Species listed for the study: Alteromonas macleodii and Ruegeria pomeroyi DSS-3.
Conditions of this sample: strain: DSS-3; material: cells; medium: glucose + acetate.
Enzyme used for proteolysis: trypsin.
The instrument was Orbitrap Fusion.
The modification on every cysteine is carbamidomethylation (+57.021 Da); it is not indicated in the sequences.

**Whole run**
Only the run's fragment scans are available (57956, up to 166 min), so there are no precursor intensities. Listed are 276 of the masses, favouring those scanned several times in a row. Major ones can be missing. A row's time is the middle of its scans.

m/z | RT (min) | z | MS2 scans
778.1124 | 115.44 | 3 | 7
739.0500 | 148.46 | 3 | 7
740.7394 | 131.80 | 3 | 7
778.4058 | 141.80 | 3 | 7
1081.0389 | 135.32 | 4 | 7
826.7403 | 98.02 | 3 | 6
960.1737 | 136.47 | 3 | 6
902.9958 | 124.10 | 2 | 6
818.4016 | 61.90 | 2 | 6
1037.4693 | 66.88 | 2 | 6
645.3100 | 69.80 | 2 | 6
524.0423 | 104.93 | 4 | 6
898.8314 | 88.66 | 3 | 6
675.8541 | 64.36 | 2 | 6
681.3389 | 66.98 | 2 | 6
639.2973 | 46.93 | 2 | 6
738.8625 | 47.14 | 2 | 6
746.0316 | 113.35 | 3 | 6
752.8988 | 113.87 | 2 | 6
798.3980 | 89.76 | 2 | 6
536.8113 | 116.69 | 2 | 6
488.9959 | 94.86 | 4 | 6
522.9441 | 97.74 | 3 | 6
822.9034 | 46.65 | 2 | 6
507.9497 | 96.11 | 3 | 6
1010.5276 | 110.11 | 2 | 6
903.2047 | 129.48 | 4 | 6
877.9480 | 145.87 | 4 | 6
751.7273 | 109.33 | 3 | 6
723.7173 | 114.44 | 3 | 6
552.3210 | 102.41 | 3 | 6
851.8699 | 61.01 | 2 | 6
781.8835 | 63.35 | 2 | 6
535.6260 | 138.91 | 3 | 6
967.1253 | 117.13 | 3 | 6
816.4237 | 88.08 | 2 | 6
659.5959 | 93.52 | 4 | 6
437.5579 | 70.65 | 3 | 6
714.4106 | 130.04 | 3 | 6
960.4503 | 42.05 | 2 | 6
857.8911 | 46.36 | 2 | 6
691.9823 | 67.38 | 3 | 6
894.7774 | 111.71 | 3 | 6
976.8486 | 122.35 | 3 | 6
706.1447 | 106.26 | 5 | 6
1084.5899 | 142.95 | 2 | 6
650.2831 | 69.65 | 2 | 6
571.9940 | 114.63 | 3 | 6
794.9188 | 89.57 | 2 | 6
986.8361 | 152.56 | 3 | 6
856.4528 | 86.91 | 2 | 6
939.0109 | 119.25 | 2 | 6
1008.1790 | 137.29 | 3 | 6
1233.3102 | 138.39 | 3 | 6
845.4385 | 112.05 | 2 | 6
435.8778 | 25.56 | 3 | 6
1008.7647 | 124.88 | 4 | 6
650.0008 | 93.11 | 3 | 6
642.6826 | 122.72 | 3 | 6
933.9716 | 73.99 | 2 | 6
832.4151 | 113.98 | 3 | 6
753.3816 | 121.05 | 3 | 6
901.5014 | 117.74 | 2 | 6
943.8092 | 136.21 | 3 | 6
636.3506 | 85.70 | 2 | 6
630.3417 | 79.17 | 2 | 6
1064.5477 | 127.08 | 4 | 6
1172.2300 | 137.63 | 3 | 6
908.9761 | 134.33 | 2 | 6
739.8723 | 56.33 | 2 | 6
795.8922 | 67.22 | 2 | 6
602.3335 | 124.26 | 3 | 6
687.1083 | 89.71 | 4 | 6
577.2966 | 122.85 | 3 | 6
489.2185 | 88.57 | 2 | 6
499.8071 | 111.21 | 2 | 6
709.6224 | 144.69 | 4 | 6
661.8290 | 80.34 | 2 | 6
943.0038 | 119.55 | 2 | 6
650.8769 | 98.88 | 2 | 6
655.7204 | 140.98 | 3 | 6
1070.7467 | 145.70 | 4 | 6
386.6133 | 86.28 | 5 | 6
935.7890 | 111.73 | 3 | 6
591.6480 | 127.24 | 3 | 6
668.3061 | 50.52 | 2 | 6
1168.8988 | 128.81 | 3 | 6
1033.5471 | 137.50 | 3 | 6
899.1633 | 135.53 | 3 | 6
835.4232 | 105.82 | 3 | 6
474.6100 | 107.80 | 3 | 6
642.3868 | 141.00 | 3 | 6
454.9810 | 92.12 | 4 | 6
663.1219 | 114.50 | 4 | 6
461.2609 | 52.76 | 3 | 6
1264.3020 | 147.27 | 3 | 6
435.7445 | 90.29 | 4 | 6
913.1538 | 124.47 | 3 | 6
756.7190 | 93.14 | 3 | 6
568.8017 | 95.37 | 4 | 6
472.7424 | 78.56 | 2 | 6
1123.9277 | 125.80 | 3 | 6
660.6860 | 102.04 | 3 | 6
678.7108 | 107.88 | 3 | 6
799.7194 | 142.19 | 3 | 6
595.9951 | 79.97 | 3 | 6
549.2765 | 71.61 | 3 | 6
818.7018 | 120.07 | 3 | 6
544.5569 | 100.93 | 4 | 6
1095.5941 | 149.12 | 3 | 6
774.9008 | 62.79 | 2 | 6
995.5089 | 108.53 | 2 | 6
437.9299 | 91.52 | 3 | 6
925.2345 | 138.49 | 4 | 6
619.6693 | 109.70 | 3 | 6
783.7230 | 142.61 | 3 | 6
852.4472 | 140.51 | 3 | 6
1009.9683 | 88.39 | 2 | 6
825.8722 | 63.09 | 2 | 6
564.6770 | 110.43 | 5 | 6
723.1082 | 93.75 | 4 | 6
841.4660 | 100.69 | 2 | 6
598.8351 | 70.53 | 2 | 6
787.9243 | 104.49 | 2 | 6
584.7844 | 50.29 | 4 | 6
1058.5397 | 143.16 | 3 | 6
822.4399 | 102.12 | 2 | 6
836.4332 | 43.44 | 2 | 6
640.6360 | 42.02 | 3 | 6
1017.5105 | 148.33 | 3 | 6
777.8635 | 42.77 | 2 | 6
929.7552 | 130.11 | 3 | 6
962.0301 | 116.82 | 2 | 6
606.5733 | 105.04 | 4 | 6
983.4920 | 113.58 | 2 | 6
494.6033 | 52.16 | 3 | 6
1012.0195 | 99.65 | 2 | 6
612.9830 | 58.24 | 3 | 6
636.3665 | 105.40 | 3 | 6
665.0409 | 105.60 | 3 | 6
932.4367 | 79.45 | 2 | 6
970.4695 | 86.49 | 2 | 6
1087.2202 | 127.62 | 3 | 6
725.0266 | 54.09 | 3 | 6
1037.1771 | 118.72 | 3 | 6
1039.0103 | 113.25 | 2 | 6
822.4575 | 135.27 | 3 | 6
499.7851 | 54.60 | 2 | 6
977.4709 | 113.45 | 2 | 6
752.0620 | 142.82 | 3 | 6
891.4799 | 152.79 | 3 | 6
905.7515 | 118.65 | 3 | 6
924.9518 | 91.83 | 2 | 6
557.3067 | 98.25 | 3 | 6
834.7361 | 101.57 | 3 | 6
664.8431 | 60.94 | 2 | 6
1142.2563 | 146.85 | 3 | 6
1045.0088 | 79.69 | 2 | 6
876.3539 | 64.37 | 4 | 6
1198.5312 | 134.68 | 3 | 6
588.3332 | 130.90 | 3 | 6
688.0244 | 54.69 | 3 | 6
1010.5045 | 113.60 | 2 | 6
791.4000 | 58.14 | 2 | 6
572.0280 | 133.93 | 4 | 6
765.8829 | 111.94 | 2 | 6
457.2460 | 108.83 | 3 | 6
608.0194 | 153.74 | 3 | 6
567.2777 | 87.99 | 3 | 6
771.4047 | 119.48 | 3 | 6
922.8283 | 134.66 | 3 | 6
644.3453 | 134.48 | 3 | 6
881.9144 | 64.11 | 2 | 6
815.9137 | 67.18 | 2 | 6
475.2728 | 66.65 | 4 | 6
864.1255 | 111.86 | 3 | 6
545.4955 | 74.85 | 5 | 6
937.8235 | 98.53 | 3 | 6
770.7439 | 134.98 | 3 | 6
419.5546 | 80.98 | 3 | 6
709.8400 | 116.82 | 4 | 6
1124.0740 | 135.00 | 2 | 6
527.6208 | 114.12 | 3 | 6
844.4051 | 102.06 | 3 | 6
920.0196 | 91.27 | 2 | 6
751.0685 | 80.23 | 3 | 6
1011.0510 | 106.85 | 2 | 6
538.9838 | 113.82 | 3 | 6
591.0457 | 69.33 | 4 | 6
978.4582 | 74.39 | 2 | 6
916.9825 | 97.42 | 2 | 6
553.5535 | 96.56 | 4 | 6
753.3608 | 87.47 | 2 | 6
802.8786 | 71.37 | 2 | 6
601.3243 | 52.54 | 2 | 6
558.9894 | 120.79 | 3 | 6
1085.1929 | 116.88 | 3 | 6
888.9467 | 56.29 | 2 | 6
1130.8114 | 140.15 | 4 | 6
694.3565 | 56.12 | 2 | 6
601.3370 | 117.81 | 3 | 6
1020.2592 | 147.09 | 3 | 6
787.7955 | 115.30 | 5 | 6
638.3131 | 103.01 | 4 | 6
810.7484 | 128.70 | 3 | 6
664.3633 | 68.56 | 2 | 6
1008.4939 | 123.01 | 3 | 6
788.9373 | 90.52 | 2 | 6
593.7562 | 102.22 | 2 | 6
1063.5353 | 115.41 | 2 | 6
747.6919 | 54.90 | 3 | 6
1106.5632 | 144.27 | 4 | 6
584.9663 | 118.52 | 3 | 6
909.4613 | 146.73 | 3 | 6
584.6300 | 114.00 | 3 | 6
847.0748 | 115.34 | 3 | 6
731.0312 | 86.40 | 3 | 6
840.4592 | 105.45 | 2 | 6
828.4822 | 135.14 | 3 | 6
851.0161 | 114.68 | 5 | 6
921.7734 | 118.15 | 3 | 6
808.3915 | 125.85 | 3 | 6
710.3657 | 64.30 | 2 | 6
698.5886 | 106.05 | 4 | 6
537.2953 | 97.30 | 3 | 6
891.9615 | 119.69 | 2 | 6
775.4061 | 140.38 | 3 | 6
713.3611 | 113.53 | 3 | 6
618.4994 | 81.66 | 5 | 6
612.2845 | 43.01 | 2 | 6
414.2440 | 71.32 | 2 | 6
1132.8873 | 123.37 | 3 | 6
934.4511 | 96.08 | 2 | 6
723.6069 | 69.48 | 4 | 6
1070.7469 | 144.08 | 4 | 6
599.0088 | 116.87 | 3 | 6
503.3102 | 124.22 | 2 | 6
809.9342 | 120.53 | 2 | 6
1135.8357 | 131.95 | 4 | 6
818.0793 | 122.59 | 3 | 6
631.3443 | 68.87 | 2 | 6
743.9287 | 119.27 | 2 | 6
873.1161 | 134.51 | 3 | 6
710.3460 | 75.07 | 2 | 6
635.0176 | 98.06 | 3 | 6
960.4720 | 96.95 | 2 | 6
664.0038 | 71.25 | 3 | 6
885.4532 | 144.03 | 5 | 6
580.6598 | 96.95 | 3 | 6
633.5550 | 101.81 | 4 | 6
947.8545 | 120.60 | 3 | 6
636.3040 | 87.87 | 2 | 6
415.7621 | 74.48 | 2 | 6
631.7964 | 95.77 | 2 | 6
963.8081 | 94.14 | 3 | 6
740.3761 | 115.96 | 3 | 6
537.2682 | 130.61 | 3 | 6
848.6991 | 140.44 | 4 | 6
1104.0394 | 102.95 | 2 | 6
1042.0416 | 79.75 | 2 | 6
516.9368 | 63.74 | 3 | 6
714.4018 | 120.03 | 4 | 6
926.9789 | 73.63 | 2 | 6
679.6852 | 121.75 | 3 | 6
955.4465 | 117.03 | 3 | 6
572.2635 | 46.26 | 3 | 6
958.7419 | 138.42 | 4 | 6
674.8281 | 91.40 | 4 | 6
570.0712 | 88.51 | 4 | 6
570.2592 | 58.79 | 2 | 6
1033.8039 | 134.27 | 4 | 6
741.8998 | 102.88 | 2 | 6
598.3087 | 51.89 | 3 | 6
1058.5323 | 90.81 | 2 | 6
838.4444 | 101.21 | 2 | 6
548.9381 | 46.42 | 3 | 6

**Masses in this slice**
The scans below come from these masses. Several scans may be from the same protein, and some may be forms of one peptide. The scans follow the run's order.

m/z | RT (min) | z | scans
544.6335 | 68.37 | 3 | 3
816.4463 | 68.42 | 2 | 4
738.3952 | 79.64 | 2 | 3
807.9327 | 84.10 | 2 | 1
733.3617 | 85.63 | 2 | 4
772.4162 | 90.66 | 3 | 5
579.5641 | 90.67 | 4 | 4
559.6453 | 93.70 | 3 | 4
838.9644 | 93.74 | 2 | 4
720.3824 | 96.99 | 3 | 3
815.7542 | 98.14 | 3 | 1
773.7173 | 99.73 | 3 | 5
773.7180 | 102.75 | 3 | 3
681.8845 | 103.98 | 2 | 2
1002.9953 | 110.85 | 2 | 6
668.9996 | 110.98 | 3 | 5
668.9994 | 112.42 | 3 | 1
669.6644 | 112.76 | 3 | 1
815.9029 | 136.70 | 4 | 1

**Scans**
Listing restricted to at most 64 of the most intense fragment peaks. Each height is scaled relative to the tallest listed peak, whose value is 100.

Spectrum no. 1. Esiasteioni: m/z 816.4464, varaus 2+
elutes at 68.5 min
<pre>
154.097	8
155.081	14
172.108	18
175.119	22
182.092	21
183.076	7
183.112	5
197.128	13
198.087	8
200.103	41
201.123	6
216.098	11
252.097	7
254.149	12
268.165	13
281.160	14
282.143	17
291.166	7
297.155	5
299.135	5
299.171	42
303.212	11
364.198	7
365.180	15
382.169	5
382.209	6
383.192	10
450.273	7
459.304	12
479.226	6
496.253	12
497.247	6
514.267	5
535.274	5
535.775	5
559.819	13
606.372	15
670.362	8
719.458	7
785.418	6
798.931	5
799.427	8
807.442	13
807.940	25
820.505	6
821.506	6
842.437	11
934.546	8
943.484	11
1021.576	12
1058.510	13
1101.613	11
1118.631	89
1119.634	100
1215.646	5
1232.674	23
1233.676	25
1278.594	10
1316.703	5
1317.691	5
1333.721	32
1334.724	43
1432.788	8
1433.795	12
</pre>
Fragment ions:
a2 172.108
y1 175.119
b2-H2O 182.092
b2-NH3 183.076
VT-H2O internal 183.112
TN-H2O internal 198.087
b2 200.103
VT internal 201.123
TN internal 216.098
b3-H2O 281.160
b3-NH3 282.143
NPS internal 299.135
b3 299.171
y2 303.212
b4-H2O 382.209
b4-NH3 383.192
y4 459.304
b5-H2O 496.253
b5 514.267
y10++ 559.819
y5 606.372
y6 719.458
precursor-H2O++ 807.442
precursor-NH3++ 807.940
y7 820.505
y7 isotope 821.506
y8 934.546
y9 1021.576
y10-NH3 1101.613
y10 1118.631
y10 isotope 1119.634
y11-NH3 1215.646
y11 1232.674
y11 isotope 1233.676
y12-NH3 1316.703
y12 1333.721
y12 isotope 1334.724
y13 1432.788
y13 isotope 1433.795
Matches:
1) QAVTNPSNTIFGVKR: 0.99
Protein: Chaperone protein DnaK (dnaK, Q5LWJ6)

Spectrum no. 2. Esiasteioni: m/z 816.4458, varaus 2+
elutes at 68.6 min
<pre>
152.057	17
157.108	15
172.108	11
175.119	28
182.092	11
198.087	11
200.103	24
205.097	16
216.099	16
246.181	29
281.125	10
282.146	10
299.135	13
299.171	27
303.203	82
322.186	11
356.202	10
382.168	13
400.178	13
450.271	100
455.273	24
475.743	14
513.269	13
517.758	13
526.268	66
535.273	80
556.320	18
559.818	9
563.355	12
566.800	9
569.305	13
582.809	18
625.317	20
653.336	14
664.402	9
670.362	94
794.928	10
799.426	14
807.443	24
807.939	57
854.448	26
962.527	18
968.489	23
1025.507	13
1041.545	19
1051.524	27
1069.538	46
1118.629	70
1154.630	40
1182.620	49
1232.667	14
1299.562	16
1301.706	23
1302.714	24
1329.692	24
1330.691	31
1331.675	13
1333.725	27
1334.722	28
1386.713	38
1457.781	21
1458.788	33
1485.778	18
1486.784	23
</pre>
Fragment ions:
QA-CO internal 172.108
TN-H2O internal 198.087
QA internal 200.103
FG internal 205.097
TN internal 216.099
y2 246.181
NPS-H2O internal 281.125
NPS internal 299.135
QAV internal 299.171
y3 303.203
b3 356.202
y4 450.271
b4 455.273
b9-H2O++ 475.743
PSNTI internal 513.269
b10-H2O++ 526.268
b10++ 535.273
b5 556.320
y5 563.355
b11-H2O++ 582.809
b6-NH3 653.336
y6 664.402
b6 670.362
precursor-H2O++ 807.443
precursor-NH3++ 807.939
b8 854.448
y9 962.527
b9 968.489
a10 1041.545
b10-H2O 1051.524
b10 1069.538
a11 1154.630
b11 1182.620
b12 1329.692
y13-NH3 1330.691
b13 1386.713
y14-H2O 1457.781
y14-H2O isotope 1458.788
b14 1485.778
b14 isotope 1486.784
Matches:
1) RQAVTNPSNTIFGVK: 0.99
Protein: Chaperone protein DnaK (dnaK, Q5LWJ6)

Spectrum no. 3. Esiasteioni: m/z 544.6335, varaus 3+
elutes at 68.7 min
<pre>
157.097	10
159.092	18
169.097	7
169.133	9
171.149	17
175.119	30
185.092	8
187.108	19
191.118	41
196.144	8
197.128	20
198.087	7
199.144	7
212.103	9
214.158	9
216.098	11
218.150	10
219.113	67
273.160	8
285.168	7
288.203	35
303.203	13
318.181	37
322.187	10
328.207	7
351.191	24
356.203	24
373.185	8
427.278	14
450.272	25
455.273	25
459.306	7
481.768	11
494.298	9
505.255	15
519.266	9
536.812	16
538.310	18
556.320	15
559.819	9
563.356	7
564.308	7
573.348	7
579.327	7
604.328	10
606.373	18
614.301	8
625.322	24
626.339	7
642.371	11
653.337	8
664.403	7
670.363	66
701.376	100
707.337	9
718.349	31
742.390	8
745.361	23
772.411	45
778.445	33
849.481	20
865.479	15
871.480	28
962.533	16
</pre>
Same neutral mass as scan 2, at another charge and at about the same time. Recurring here: that scan's b4, b5, b6, y3, y4, y5, y6 and y9.
Fragment ions:
b2 285.168
y3 303.203
IFG internal 318.181
a3 328.207
b3 356.203
a4 427.278
y4 450.272
b4 455.273
y9++ 481.768
b5-H2O 538.310
b5 556.320
y5 563.356
a6 642.371
b6-NH3 653.337
y6 664.403
b6 670.363
y7 778.445
y8 865.479
y9 962.533
Matches:
1) RQAVTNPSNTIFGVK: 0.99
Protein: Chaperone protein DnaK (dnaK, Q5LWJ6)

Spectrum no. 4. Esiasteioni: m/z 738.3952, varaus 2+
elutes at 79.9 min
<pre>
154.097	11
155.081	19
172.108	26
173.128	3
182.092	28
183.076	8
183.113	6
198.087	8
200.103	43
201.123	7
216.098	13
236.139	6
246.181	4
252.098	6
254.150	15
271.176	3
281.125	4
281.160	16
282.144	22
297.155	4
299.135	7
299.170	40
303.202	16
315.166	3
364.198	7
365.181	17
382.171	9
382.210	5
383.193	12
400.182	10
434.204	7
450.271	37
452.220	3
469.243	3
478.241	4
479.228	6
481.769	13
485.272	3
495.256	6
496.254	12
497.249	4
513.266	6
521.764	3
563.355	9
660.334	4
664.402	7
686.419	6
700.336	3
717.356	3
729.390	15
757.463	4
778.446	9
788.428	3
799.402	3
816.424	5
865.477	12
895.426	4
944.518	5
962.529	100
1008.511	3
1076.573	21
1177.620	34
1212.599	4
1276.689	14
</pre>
Relative to scan 2, the neutral mass is about 156.10 Da lighter. The peaks in common include that scan's y2, y3, y4, y5, y6 and y9. Shifted by that mass: scan 2's b3 to 200.103 (b2 here), b4 to 299.170 (b3 here).
Fragment ions:
a2 172.108
VT-CO internal 173.128
b2-H2O 182.092
b2-NH3 183.076
VT-H2O internal 183.113
TN-H2O internal 198.087
b2 200.103
VT internal 201.123
TN internal 216.098
y2 246.181
a3 271.176
NPS-H2O internal 281.125
b3-H2O 281.160
b3-NH3 282.144
VTN-H2O internal 297.155
NPS internal 299.135
b3 299.170
y3 303.202
VTN internal 315.166
b4-H2O 382.210
b4-NH3 383.193
TNPS internal 400.182
y4 450.271
y9++ 481.769
b5-H2O 496.254
PSNTI internal 513.266
y5 563.355
PSNTIF internal 660.334
y6 664.402
precursor-H2O++ 729.390
y7 778.446
y8 865.477
b9-H2O 895.426
y9-H2O 944.518
y9 962.529
b10-H2O 1008.511
y10 1076.573
y11 1177.620
b12-H2O 1212.599
y12 1276.689
Matches:
1) QAVTNPSNTIFGVK: 0.99
Protein: Chaperone protein DnaK (dnaK, Q5LWJ6)

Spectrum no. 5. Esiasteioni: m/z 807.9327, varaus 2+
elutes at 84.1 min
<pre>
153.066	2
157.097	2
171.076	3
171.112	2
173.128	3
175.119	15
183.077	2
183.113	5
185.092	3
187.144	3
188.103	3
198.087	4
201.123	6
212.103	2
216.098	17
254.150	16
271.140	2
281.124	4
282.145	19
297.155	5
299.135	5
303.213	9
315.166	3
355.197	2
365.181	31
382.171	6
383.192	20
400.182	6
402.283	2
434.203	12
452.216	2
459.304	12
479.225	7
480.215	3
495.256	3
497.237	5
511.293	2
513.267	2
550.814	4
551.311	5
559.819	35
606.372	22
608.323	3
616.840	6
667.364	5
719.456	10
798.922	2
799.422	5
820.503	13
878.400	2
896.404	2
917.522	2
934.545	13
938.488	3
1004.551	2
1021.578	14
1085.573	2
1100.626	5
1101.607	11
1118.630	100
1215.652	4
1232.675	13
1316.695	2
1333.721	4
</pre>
Compared with scan 1, this peptide measures about 17.03 Da lighter. Shared peaks include scan 1's y6, y7, y8, y9, y10, y10++, y11 and y12. Moved by the same mass: that scan's b2 to 183.077, b3 to 282.145, b5 to 497.237.
Fragment ions:
GV internal 157.097
AV internal 171.112
VT-CO internal 173.128
y1 175.119
b2 183.077
VT-H2O internal 183.113
PS internal 185.092
TN-CO internal 188.103
TN-H2O internal 198.087
VT internal 201.123
NP internal 212.103
TN internal 216.098
a3 254.150
NPS-H2O internal 281.124
b3 282.145
VTN-H2O internal 297.155
NPS internal 299.135
y2 303.213
VTN internal 315.166
a4 355.197
b4-H2O 365.181
b4 383.192
TNPS internal 400.182
y3 402.283
y4 459.304
b5-H2O 479.225
b5 497.237
y9++ 511.293
PSNTI internal 513.267
y10-H2O++ 550.814
y10-NH3++ 551.311
y10++ 559.819
y5 606.372
y11-NH3++ 608.323
y11++ 616.840
y12++ 667.364
y6 719.456
precursor-H2O++ 798.922
precursor-NH3++ 799.422
y7 820.503
b9-H2O 878.400
b9 896.404
y8-NH3 917.522
y8 934.545
y9-NH3 1004.551
y9 1021.578
y10-H2O 1100.626
y10-NH3 1101.607
y10 1118.630
y11-NH3 1215.652
y11 1232.675
y12-NH3 1316.695
y12 1333.721
Matches:
1) (-17.03)-QAVTNPSNTIFGVKR: 0.99
Protein: Chaperone protein DnaK (dnaK, Q5LWJ6)

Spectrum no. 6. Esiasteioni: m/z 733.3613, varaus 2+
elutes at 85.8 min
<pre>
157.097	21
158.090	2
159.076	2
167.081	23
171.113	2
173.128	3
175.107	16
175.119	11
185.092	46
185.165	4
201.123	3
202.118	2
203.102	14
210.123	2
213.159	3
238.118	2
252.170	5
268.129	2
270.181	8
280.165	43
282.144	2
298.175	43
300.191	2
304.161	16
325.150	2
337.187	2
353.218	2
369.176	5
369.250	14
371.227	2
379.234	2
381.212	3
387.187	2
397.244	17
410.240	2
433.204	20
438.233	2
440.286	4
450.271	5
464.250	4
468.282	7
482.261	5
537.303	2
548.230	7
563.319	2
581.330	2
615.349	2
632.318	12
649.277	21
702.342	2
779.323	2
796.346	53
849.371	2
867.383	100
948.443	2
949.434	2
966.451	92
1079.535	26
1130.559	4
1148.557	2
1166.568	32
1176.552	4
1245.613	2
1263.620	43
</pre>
Fragment ions:
y1-NH3 158.090
VA internal 171.113
SI-CO internal 173.128
a2 175.107
y1 175.119
b2-H2O 185.092
IV-CO internal 185.165
SI internal 201.123
b2 203.102
IV internal 213.159
PSI-H2O internal 280.165
b3-H2O 282.144
PSI internal 298.175
SIV internal 300.191
y2 304.161
b4-H2O 369.176
SIVA internal 371.227
b4 387.187
PSIV internal 397.244
y3 433.204
PSIVA internal 468.282
b5-H2O 482.261
y4 548.230
b6-H2O 581.330
PSIVAF internal 615.349
y11++ 632.318
y5 649.277
y6-NH3 779.323
y6 796.346
y7-H2O 849.371
y7 867.383
y8-H2O 948.443
y8 966.451
y9 1079.535
y10-H2O 1148.557
y10 1166.568
y11-H2O 1245.613
y11 1263.620
Matches:
1) TTPSIVAFTDEER: 0.99
Protein: Chaperone protein DnaK (dnaK, Q5LWJ6)

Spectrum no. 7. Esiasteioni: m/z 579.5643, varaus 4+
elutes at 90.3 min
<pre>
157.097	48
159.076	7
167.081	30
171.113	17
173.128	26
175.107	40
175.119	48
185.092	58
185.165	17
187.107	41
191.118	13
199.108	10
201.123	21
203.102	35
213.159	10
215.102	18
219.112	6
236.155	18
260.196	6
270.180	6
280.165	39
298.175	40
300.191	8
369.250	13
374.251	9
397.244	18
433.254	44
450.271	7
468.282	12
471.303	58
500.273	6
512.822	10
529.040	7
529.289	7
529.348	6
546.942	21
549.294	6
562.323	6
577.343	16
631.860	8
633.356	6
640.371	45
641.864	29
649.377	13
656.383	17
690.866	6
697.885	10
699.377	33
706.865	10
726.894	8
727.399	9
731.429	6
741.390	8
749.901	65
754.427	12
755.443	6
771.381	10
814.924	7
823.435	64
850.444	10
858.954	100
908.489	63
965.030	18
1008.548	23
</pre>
Fragment ions:
VG internal 157.097
VA internal 171.113
SI-CO internal 173.128
a2 175.107
y1 175.119
b2-H2O 185.092
IV-CO internal 185.165
AF-CO internal 191.118
TP internal 199.108
SI internal 201.123
b2 203.102
IV internal 213.159
AF internal 219.112
y4++ 236.155
LVG internal 270.180
PSI-H2O internal 280.165
PSI internal 298.175
SIV internal 300.191
y3 374.251
PSIV internal 397.244
PSIVA internal 468.282
y4 471.303
b5 500.273
y9++ 512.822
y19++++ 529.040
y19++++ isotope 529.289
y14+++ 549.294
y10++ 577.343
y11-NH3++ 633.356
y11++ 641.864
y6 656.383
y12-NH3++ 690.866
y12++ 699.377
y13-NH3++ 741.390
y13++ 749.901
y14-NH3++ 814.924
y14++ 823.435
y16++ 908.489
y17++ 965.030
y18++ 1008.548
Matches:
1) TTPSIVAFTDEERLVGQPAKR: 0.99
Protein: Chaperone protein DnaK (dnaK, Q5LWJ6)

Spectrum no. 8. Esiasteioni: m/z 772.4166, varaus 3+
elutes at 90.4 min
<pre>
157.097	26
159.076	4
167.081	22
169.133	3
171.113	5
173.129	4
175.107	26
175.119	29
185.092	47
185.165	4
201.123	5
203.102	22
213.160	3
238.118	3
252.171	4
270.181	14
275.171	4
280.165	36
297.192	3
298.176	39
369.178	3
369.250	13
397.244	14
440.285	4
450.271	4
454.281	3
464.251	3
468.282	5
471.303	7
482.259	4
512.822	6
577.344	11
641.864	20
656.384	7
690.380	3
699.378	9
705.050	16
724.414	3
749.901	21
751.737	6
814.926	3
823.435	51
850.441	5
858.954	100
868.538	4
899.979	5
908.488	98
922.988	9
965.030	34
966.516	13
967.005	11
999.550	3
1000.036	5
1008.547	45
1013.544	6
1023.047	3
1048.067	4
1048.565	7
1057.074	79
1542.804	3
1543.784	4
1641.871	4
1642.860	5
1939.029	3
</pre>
Same neutral mass as scan 7, in a different charge state and at about the same time. The peaks in common include that scan's y10++, y11++, y12++, y13++, y14++, y16++, y17++ and y18++.
Fragment ions:
VG internal 157.097
VA internal 171.113
SI-CO internal 173.129
a2 175.107
y1 175.119
b2-H2O 185.092
IV-CO internal 185.165
SI internal 201.123
b2 203.102
IV internal 213.160
LVG internal 270.181
PSI-H2O internal 280.165
PAK internal 297.192
PSI internal 298.176
b4-H2O 369.178
PSIV internal 397.244
y4-NH3 454.281
PSIVA internal 468.282
y4 471.303
b5-H2O 482.259
y9++ 512.822
y10++ 577.344
y11++ 641.864
y6 656.384
y12-H2O++ 690.380
y12++ 699.378
y19+++ 705.050
y13++ 749.901
y14-NH3++ 814.926
y14++ 823.435
y8 868.538
y16-NH3++ 899.979
y16++ 908.488
y17++ 965.030
y18-H2O++ 999.550
y18-NH3++ 1000.036
y18++ 1008.547
y19-H2O++ 1048.067
y19-NH3++ 1048.565
y19++ 1057.074
Matches:
1) TTPSIVAFTDEERLVGQPAKR: 0.99
Protein: Chaperone protein DnaK (dnaK, Q5LWJ6)

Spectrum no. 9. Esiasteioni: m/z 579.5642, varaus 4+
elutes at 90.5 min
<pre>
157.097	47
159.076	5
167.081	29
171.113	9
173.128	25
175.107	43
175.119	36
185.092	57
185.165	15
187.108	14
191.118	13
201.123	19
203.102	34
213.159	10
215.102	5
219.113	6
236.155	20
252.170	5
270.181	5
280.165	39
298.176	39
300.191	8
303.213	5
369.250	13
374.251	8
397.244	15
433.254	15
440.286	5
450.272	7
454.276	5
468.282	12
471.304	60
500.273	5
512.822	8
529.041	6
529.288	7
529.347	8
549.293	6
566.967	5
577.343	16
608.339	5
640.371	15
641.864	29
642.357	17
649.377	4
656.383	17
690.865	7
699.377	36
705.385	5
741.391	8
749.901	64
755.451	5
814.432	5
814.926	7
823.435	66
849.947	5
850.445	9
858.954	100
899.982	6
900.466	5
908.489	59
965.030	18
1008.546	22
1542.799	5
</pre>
Same neutral mass as scan 8, at another charge and at about the same time. Shared peaks include scan 8's y10++, y11++, y12++, y13++, y14++, y16++, y17++ and y18++.
Fragment ions:
VG internal 157.097
VA internal 171.113
SI-CO internal 173.128
a2 175.107
y1 175.119
b2-H2O 185.092
IV-CO internal 185.165
AF-CO internal 191.118
SI internal 201.123
b2 203.102
IV internal 213.159
AF internal 219.113
y4++ 236.155
LVG internal 270.181
PSI-H2O internal 280.165
PSI internal 298.176
SIV internal 300.191
y2 303.213
y3 374.251
PSIV internal 397.244
y4-NH3 454.276
PSIVA internal 468.282
y4 471.304
b5 500.273
y9++ 512.822
y19++++ 529.041
y19++++ isotope 529.288
y14+++ 549.293
y10++ 577.343
y11++ 641.864
y6 656.383
y12-NH3++ 690.865
y12++ 699.377
y13-NH3++ 741.391
y13++ 749.901
y7 755.451
y14-H2O++ 814.432
y14-NH3++ 814.926
y14++ 823.435
y16-NH3++ 899.982
y16++ 908.489
y17++ 965.030
y18++ 1008.546
Matches:
1) TTPSIVAFTDEERLVGQPAKR: 0.99
Protein: Chaperone protein DnaK (dnaK, Q5LWJ6)

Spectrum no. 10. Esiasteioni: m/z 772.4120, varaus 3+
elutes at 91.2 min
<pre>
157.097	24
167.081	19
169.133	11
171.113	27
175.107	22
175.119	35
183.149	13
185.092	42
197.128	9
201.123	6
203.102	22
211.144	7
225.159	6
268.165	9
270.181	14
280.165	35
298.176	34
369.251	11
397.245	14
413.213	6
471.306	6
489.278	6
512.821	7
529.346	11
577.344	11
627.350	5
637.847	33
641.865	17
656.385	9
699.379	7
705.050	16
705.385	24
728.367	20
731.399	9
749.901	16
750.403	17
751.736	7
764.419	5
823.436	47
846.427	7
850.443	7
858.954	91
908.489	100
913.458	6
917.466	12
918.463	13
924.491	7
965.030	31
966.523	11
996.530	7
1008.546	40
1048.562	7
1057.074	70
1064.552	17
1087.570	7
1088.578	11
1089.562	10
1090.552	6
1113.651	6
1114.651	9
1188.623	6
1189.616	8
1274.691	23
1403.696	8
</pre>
The same neutral mass as scan 9, at another charge. Recurring here: scan 9's y10++, y11++, y12++, y13++, y14++, y16++, y17++ and y18++.
Fragment ions:
VG internal 157.097
VA internal 171.113
a2 175.107
y1 175.119
b2-H2O 185.092
SI internal 201.123
b2 203.102
LVG internal 270.181
PSI-H2O internal 280.165
PSI internal 298.176
PSIV internal 397.245
y4 471.306
y9++ 512.821
y10++ 577.344
y11++ 641.865
y6 656.385
y12++ 699.379
y19+++ 705.050
y19+++ isotope 705.385
y13++ 749.901
y13++ isotope 750.403
y14++ 823.436
y16++ 908.489
y17++ 965.030
y18++ 1008.546
y19-NH3++ 1048.562
y19++ 1057.074
Matches:
1) TTPSIVAFTDEERLVGQPAKR: 0.90
Protein: Chaperone protein DnaK (dnaK, Q5LWJ6)
Probable co-eluting peptide: RSAVAQDPVAQTGLADLESVQR (3+), giving y4 489.278, b7 728.367, y7 846.427, y8 917.466, b9 924.491, y10 1087.570, y11 1188.623

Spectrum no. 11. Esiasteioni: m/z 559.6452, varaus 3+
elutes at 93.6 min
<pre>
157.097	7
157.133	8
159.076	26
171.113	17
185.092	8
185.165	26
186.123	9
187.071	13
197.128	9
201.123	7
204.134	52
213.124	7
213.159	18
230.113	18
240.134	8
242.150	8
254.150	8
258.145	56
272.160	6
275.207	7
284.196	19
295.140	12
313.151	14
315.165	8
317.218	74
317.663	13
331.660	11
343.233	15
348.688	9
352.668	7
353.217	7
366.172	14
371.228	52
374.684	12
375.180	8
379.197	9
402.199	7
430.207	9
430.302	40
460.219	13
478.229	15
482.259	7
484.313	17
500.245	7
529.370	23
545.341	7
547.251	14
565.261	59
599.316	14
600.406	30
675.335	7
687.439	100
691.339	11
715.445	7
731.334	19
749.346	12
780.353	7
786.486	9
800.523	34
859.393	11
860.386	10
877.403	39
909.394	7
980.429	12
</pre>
Fragment ions:
SP-CO internal 157.097
a2 159.076
AV internal 171.113
SP internal 185.092
VI-CO internal 185.165
y2-H2O 186.123
b2 187.071
IS internal 201.123
y2 204.134
VI internal 213.159
EK-H2O internal 240.134
QI internal 242.150
ISA-H2O internal 254.150
EK internal 258.145
ISA internal 272.160
AVI internal 284.196
PSQ-H2O internal 295.140
PSQ internal 313.151
b3 315.165
y3 317.218
b6++ 331.660
b7-H2O++ 366.172
ISAV internal 371.228
b7++ 375.180
KYS internal 379.197
y4 430.302
b4-H2O 460.219
b4 478.229
y5 529.370
b5-H2O 547.251
b5 565.261
y6 600.406
y7 687.439
b7-H2O 731.334
b7 749.346
y8 800.523
b8-H2O 859.393
b8-NH3 860.386
b8 877.403
Matches:
1) GEKYSPSQISAVILGK: 0.99
Protein: Chaperone protein DnaK (dnaK, Q5LWJ6)

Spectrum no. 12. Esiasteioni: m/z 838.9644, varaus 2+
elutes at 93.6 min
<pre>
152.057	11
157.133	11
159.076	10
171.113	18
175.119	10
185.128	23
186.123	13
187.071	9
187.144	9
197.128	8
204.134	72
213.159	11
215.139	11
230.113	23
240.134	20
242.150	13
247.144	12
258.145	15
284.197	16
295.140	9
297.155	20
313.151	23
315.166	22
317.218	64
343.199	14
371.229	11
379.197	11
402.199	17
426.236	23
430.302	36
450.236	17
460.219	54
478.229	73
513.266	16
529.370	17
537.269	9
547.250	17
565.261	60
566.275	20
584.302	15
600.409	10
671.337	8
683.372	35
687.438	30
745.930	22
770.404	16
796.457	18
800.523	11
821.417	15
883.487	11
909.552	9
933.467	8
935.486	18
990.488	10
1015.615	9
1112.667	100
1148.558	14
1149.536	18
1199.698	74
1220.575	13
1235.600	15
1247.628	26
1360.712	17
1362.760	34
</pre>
The same neutral mass as scan 11, in a different charge state and at about the same time. The peaks in common include scan 11's b5, y2, y3, y4, y5, y6, y7 and y8.
Fragment ions:
a2 159.076
AV internal 171.113
y2-H2O 186.123
b2 187.071
y2 204.134
VI internal 213.159
EK-H2O internal 240.134
QI internal 242.150
EK internal 258.145
AVI internal 284.197
PSQ-H2O internal 295.140
b3-H2O 297.155
PSQ internal 313.151
b3 315.166
y3 317.218
ISAV internal 371.229
KYS internal 379.197
PSQI internal 426.236
y4 430.302
a4 450.236
b4-H2O 460.219
b4 478.229
PSQIS internal 513.266
y5 529.370
a5 537.269
b5-H2O 547.250
b5 565.261
PSQISA internal 584.302
y6 600.409
y7 687.438
y14++ 745.930
y8 800.523
b9 990.488
y10 1015.615
y11 1112.667
b11 1148.558
y12 1199.698
b12 1247.628
b13 1360.712
y13 1362.760
Matches:
1) GEKYSPSQISAVILGK: 0.99
Protein: Chaperone protein DnaK (dnaK, Q5LWJ6)

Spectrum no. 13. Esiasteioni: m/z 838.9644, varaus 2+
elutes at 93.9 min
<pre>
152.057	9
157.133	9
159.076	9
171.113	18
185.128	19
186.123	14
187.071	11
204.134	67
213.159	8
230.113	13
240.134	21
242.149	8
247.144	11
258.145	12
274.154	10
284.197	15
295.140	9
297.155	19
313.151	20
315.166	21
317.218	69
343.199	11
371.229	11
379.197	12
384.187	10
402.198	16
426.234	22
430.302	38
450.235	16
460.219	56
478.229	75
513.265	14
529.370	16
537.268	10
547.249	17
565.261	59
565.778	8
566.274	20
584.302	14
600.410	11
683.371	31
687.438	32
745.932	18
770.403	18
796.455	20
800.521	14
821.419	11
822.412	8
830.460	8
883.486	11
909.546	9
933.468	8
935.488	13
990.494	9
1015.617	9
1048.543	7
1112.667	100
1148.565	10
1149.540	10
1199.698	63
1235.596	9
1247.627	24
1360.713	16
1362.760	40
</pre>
Same precursor as scan 12 and at about the same time. Shared peaks include scan 12's y6, y7, y8, y10, y11, y12, y13 and y14++.
Fragment ions:
a2 159.076
AV internal 171.113
y2-H2O 186.123
b2 187.071
y2 204.134
VI internal 213.159
EK-H2O internal 240.134
QI internal 242.149
EK internal 258.145
AVI internal 284.197
PSQ-H2O internal 295.140
b3-H2O 297.155
PSQ internal 313.151
b3 315.166
y3 317.218
ISAV internal 371.229
KYS internal 379.197
PSQI internal 426.234
y4 430.302
a4 450.235
b4-H2O 460.219
b4 478.229
PSQIS internal 513.265
y5 529.370
a5 537.268
b5-H2O 547.249
b5 565.261
b11-H2O++ 565.778
b11-NH3++ 566.274
PSQISA internal 584.302
y6 600.410
y7 687.438
y14++ 745.932
y8 800.521
b9 990.494
y10 1015.617
y11 1112.667
b11 1148.565
y12 1199.698
b12 1247.627
b13 1360.713
y13 1362.760
Matches:
1) GEKYSPSQISAVILGK: 0.99
Protein: Chaperone protein DnaK (dnaK, Q5LWJ6)

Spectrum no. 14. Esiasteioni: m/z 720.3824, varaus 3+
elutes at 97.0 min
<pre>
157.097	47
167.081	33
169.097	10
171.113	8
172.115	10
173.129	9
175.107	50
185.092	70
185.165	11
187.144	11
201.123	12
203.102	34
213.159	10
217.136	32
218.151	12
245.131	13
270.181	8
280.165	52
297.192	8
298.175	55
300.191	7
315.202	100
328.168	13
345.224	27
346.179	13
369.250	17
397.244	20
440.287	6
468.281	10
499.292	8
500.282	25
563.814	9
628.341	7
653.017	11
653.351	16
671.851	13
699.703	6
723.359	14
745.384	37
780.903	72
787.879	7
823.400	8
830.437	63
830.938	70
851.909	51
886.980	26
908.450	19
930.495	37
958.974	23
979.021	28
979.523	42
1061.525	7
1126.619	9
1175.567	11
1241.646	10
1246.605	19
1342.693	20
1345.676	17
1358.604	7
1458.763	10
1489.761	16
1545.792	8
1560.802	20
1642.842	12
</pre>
Relative to scan 10, the neutral mass is about 156.09 Da lighter. Recurring here: that scan's b2. Shifted by that mass, divided by the ion's charge: scan 10's y10++ to 499.292 (y9++ here), y11++ to 563.814 (y10++ here), y13++ to 671.851 (y12++ here), y14++ to 745.384 (y13++ here), y17++ to 886.980 (y16++ here).
Fragment ions:
VG internal 157.097
PA internal 169.097
VA internal 171.113
a2 175.107
b2-H2O 185.092
IV-CO internal 185.165
y2-NH3 201.123
b2 203.102
IV internal 213.159
y2 218.151
LVG internal 270.181
y3-H2O 297.192
y3-NH3 298.175
SIV internal 300.191
y3 315.202
PSIV internal 397.244
PSIVA internal 468.281
y9++ 499.292
y5 500.282
y10++ 563.814
y18+++ 653.017
y18+++ isotope 653.351
y12++ 671.851
y13++ 745.384
b14++ 780.903
b15++ 830.437
b15++ isotope 830.938
y16++ 886.980
y17++ 930.495
y18++ 979.021
y18++ isotope 979.523
y10 1126.619
y11 1241.646
y12 1342.693
y13 1489.761
b14 1560.802
b15-NH3 1642.842
Matches:
1) TTPSIVAFTDEERLVGQPAK: 0.99
Protein: Chaperone protein DnaK (dnaK, Q5LWJ6)

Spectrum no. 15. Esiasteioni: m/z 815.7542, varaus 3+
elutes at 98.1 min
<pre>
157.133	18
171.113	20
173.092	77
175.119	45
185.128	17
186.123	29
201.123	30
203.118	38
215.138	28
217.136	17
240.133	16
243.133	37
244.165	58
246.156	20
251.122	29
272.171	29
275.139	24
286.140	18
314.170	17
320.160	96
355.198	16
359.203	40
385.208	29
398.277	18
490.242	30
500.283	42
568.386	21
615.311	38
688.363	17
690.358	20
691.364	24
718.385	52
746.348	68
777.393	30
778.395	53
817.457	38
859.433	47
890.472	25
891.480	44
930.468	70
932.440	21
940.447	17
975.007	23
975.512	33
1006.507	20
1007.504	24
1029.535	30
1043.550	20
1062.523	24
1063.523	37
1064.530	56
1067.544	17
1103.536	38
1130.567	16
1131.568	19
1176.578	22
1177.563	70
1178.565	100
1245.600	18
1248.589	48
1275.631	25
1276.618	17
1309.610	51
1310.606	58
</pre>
Fragment ions:
b2 186.123
y2 244.165
GID internal 286.140
y3-NH3 355.198
b4 398.277
y5 500.283
b6 568.386
y6 615.311
y7 746.348
y8 859.433
y9 930.468
y10 1029.535
y22++ 1130.567
y12 1276.618
Matches:
1) GKVIGIDLGTTNSCVAIMDGAQPK: 0.90
Protein: Chaperone protein DnaK (dnaK, Q5LWJ6)

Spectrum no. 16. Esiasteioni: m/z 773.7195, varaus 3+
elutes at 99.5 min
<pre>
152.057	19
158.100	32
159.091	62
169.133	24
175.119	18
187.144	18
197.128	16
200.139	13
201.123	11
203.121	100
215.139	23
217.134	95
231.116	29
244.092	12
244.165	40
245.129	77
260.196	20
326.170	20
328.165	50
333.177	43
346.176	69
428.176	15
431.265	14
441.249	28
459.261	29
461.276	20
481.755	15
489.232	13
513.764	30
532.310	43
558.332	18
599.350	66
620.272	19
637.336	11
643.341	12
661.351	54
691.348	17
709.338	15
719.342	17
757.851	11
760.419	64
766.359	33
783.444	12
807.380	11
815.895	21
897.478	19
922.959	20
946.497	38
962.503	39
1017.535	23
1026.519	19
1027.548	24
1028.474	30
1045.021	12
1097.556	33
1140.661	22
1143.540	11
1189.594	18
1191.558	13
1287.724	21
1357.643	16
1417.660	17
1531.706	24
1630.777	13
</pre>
Fragment ions:
imm(W) 159.091
VP-CO internal 169.133
TI-CO internal 187.144
VP internal 197.128
AK internal 200.139
a2 203.121
TI internal 215.139
PF-CO internal 217.134
b2 231.116
GDA internal 244.092
PF internal 245.129
b3 328.165
y3 333.177
PFT internal 346.176
PFTI internal 459.261
y4 461.276
y5 532.310
y6-H2O 643.341
y6 661.351
y14++ 709.338
y15-NH3++ 757.851
y7 760.419
y15++ 766.359
y16-NH3++ 807.380
y16++ 815.895
y18++ 922.959
y8 946.497
y9 1017.535
y20++ 1045.021
y11 1189.594
y14 1417.660
y15 1531.706
y16 1630.777
Matches:
1) MVPFTIVNGGNGDAWVEAKGEK: 0.99
Protein: Chaperone protein DnaK (dnaK, Q5LWJ6)

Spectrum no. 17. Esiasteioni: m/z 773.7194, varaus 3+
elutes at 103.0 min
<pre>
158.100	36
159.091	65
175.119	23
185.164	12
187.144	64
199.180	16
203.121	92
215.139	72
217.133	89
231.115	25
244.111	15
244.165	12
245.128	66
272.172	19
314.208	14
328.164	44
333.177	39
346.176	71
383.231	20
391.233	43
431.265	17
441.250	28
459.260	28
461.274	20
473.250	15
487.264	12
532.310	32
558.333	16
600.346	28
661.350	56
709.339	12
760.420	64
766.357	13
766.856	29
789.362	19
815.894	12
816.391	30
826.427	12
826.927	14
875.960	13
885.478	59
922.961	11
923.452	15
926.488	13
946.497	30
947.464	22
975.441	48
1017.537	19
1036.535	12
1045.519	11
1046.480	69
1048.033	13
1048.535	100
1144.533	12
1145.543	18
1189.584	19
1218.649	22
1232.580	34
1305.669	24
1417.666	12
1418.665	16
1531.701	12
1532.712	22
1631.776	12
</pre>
The same precursor as scan 16, but 4 min later. Recurring here: that scan's y9, y11, y14, y14++, y15, y15++, y16++ and y18++.
Fragment ions:
imm(W) 159.091
a2 203.121
b2 231.115
TIV internal 314.208
b3 328.164
y3 333.177
PFT internal 346.176
PFTI internal 459.260
y4 461.274
y5 532.310
y6 661.350
y14++ 709.339
y7 760.420
y15++ 766.357
y16++ 815.894
y18++ 922.961
y8 946.497
y9 1017.537
y11 1189.584
y14 1417.666
y14 isotope 1418.665
y15 1531.701
y15 isotope 1532.712
Matches:
1) MVPFTIVNGGNGDAWVEAKGEK: 0.99
Protein: Chaperone protein DnaK (dnaK, Q5LWJ6)

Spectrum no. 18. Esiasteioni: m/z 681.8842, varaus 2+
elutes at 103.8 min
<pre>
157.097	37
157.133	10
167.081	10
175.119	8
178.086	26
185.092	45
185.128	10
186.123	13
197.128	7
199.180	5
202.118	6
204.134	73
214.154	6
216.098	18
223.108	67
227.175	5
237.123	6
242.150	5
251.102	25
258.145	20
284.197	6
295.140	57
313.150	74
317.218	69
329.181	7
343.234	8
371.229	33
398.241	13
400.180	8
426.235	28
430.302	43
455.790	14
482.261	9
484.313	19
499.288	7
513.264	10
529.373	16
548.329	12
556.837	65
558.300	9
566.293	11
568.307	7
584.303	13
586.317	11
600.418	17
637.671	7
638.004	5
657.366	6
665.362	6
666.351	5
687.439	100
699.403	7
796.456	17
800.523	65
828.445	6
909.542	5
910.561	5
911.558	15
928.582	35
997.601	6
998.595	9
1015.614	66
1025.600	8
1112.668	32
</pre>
Compared with scan 11, the neutral mass is about 314.16 Da lighter. Recurring here: scan 11's y2, y3, y4, y5, y7 and y8. Shifted by that mass: scan 11's b5 to 251.102 (b2 here).
Fragment ions:
SP-CO internal 157.097
SP-H2O internal 167.081
SP internal 185.092
y2-H2O 186.123
IL-CO internal 199.180
y2 204.134
QI-CO internal 214.154
SQ internal 216.098
a2 223.108
IL internal 227.175
QI internal 242.150
b2 251.102
SAV internal 258.145
AVI internal 284.197
PSQ-H2O internal 295.140
PSQ internal 313.150
y3 317.218
SQI internal 329.181
ISAV internal 371.229
SPSQ internal 400.180
PSQI internal 426.235
y4 430.302
y9-H2O++ 455.790
PSQIS internal 513.264
y5 529.373
y11-NH3++ 548.329
y11++ 556.837
PSQISA internal 584.303
y7 687.439
y8 800.523
y9-NH3 911.558
y9 928.582
y10-H2O 997.601
y10-NH3 998.595
y10 1015.614
y11 1112.668
Matches:
1) YSPSQISAVILGK: 0.99
Protein: Chaperone protein DnaK (dnaK, Q5LWJ6)

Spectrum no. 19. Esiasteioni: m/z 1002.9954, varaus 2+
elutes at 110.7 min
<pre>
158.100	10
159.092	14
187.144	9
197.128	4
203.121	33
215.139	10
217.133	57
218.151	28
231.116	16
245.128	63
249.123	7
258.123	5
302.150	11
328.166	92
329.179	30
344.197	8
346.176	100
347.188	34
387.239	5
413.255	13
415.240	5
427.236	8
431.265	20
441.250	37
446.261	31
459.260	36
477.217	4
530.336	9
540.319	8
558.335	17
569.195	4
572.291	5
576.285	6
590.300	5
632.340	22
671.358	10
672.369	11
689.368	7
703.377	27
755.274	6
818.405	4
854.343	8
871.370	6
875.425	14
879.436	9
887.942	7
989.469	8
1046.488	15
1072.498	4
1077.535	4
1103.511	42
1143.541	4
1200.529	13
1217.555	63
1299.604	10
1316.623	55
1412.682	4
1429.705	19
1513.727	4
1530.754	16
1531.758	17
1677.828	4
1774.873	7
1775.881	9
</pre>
Relative to scan 17, the neutral mass is about 314.16 Da lighter. Shared peaks include that scan's b2 and b3. Moved by the same mass: that scan's y5 to 218.151 (y2 here), y7 to 446.261 (y4 here), y8 to 632.340 (y5 here), y9 to 703.377 (y6 here), y11 to 875.425 (y8 here).
Fragment ions:
imm(W) 159.092
TI-CO internal 187.144
VP internal 197.128
a2 203.121
TI internal 215.139
PF-CO internal 217.133
y2 218.151
b2 231.116
PF internal 245.128
FT internal 249.123
AW internal 258.123
b3 328.166
y3-H2O 329.179
VPF internal 344.197
PFT internal 346.176
y4 446.261
PFTI internal 459.260
b5 576.285
y5 632.340
b6-H2O 671.358
PFTIVN internal 672.369
b6 689.368
y6 703.377
y7 818.405
y8 875.425
y17-NH3++ 879.436
y17++ 887.942
y9 989.469
y10 1046.488
y11 1103.511
y12-NH3 1200.529
y12 1217.555
y13-NH3 1299.604
y13 1316.623
y14-NH3 1412.682
y14 1429.705
y15-NH3 1513.727
y15 1530.754
y15 isotope 1531.758
y16 1677.828
y17 1774.873
y17 isotope 1775.881
Matches:
1) MVPFTIVNGGNGDAWVEAK: 0.99
Protein: Chaperone protein DnaK (dnaK, Q5LWJ6)

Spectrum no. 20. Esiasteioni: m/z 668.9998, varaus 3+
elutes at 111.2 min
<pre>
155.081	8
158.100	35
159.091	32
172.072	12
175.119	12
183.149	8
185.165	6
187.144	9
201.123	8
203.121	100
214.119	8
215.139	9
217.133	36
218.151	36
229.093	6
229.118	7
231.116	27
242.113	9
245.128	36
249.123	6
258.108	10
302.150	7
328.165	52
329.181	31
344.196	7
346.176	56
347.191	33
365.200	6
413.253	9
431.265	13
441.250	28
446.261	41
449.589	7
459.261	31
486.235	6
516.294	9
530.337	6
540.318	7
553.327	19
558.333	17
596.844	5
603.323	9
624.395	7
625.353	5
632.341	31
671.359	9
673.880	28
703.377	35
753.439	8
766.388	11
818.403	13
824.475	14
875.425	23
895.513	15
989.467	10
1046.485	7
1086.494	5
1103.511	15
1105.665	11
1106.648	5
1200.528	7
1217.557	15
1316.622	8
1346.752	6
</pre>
Same neutral mass as scan 19, at another charge. Recurring here: that scan's y6, y7, y8, y9, y10, y11, y12 and y13.
Fragment ions:
imm(W) 159.091
NG internal 172.072
TI-CO internal 187.144
y2-NH3 201.123
a2 203.121
VN internal 214.119
TI internal 215.139
PF-CO internal 217.133
y2 218.151
NGG internal 229.093
VE internal 229.118
b2 231.116
PF internal 245.128
FT internal 249.123
b3 328.165
y3-H2O 329.181
VPF internal 344.196
PFT internal 346.176
y3 347.191
y4 446.261
PFTI internal 459.261
y9-H2O++ 486.235
y5 632.341
b6-H2O 671.359
y6 703.377
y7 818.403
y8 875.425
y9 989.467
y10 1046.485
y11-NH3 1086.494
y11 1103.511
y12-NH3 1200.528
y12 1217.557
y13 1316.622
Matches:
1) MVPFTIVNGGNGDAWVEAK: 0.99
Protein: Chaperone protein DnaK (dnaK, Q5LWJ6)
Probable co-eluting peptide: AADLFTQFDASYPGSPLAAEAHLKR (4+), giving y1 175.119, b3 258.108, y5 624.395, y6 753.439, y7 824.475, y8 895.513, y13 1346.752

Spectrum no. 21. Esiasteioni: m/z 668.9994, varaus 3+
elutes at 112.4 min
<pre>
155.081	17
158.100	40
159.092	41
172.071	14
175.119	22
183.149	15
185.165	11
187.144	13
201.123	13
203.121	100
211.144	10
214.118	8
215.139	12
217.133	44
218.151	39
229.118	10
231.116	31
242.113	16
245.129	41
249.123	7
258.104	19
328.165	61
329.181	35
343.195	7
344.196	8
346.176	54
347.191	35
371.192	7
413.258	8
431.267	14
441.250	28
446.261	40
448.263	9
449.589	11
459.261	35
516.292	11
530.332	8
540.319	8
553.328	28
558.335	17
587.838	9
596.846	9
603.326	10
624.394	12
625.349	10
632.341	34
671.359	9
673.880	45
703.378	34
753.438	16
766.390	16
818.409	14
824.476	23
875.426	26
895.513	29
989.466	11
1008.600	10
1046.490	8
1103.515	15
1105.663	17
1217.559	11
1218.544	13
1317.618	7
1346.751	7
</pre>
Same neutral mass as scan 19, in a different charge state, but 2 min later. Shared peaks include that scan's y5, y6, y7, y8, y9, y10, y11 and y12.
Fragment ions:
imm(W) 159.092
NG internal 172.071
TI-CO internal 187.144
y2-NH3 201.123
a2 203.121
VN internal 214.118
TI internal 215.139
PF-CO internal 217.133
y2 218.151
VE internal 229.118
b2 231.116
PF internal 245.129
FT internal 249.123
b3 328.165
y3-H2O 329.181
VPF internal 344.196
PFT internal 346.176
y3 347.191
y4 446.261
PFTI internal 459.261
y5 632.341
b6-H2O 671.359
y6 703.378
y7 818.409
y8 875.426
y9 989.466
y10 1046.490
y11 1103.515
y12 1217.559
Matches:
1) MVPFTIVNGGNGDAWVEAK: 0.99
Protein: Chaperone protein DnaK (dnaK, Q5LWJ6)
Probable co-eluting peptide: AADLFTQFDASYPGSPLAAEAHLKR (4+), giving y1 175.119, b4 371.192, y5 624.394, y6 753.438, y7 824.476, y8 895.513, y9 1008.600, y13 1346.751

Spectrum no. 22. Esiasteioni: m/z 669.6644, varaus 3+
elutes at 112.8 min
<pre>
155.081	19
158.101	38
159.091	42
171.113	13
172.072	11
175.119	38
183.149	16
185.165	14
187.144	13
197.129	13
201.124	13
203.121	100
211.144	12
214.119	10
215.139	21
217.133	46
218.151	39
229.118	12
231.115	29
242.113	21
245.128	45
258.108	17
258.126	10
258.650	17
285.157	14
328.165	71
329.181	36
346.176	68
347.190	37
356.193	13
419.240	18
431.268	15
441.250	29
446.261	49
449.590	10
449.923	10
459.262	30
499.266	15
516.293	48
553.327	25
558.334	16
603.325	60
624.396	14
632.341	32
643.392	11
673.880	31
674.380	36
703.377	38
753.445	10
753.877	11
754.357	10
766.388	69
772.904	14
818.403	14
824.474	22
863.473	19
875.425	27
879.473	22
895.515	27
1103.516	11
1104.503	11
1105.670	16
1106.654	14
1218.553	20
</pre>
Fragment ions:
imm(W) 159.091
y2-NH3 201.124
y2 218.151
y3-H2O 329.181
y3 347.190
y4 446.261
y5 632.341
y6 703.377
y7 818.403
y8 875.425
y11 1103.516
Matches:
1) M(+15.99)VPFSIVNGGNGDAWVEAK: 0.90
Protein: a variant or close relative of Chaperone protein DnaK (dnaK, Q5LWJ6)
Probable co-eluting peptide: AADLFTQFDASYPGSPLAAEAHLKR (4+), giving y1 175.119, b3 258.108, y5 624.396, y7 824.474, y8 895.515

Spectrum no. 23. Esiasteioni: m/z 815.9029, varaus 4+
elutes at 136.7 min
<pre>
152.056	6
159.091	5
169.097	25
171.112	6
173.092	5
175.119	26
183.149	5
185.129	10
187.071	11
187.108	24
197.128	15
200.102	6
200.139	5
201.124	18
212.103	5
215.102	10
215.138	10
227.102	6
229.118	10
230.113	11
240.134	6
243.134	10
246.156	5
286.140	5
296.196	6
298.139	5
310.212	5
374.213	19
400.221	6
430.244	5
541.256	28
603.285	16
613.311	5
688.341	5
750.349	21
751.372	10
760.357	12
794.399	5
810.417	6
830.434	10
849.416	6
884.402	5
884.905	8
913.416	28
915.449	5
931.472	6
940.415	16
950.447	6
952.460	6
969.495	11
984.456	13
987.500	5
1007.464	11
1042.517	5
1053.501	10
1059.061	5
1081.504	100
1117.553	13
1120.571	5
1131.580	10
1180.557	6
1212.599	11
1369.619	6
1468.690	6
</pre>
Fragment ions:
PA internal 169.097
LG internal 171.112
TA internal 173.092
y1 175.119
GE internal 187.071
VP internal 197.128
QA internal 200.102
VT internal 201.124
TQ-H2O internal 212.103
IT internal 215.138
EV internal 229.118
TQ internal 230.113
y3 374.213
VTQA internal 400.221
y9++ 541.256
y5 603.285
y6 750.349
b16++ 884.402
b16++ isotope 884.905
y7 913.416
b8 940.415
y8 984.456
b9 1053.501
y9 1081.504
y10 1180.557
Matches:
1) MKETAESYLGEEVTQAVITVPAYFNDAQR: 0.90
Protein: Chaperone protein DnaK (dnaK, Q5LWJ6)

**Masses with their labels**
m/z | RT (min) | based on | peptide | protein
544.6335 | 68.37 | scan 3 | RQAVTNPSNTIFGVK | dnaK
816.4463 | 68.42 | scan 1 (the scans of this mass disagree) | QAVTNPSNTIFGVKR | dnaK
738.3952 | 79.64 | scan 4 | QAVTNPSNTIFGVK | dnaK
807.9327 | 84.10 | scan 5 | (-17.03)-QAVTNPSNTIFGVKR | dnaK
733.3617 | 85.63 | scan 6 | TTPSIVAFTDEER | dnaK
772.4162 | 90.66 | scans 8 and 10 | TTPSIVAFTDEERLVGQPAKR | dnaK
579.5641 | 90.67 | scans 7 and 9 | TTPSIVAFTDEERLVGQPAKR | dnaK
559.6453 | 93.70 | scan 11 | GEKYSPSQISAVILGK | dnaK
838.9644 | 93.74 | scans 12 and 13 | GEKYSPSQISAVILGK | dnaK
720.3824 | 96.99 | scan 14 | TTPSIVAFTDEERLVGQPAK | dnaK
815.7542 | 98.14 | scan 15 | GKVIGIDLGTTNSCVAIMDGAQPK | dnaK
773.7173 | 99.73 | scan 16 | MVPFTIVNGGNGDAWVEAKGEK | dnaK
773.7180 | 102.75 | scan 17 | MVPFTIVNGGNGDAWVEAKGEK | dnaK
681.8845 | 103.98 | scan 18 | YSPSQISAVILGK | dnaK
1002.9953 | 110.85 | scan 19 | MVPFTIVNGGNGDAWVEAK | dnaK
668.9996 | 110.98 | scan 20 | MVPFTIVNGGNGDAWVEAK | dnaK
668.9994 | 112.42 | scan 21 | MVPFTIVNGGNGDAWVEAK | dnaK
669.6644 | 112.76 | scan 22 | M(+15.99)VPFSIVNGGNGDAWVEAK | a variant or close relative of dnaK
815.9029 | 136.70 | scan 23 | MKETAESYLGEEVTQAVITVPAYFNDAQR | dnaK

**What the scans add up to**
- Scans 1, 2, 3, 4, 5, 6, 7, 8, 9, 10, 11, 12, 13, 14, 15, 16, 17, 18, 19, 20, 21, 22 and 23: 13 peptides of Chaperone protein DnaK (dnaK, Q5LWJ6) or of its close relatives.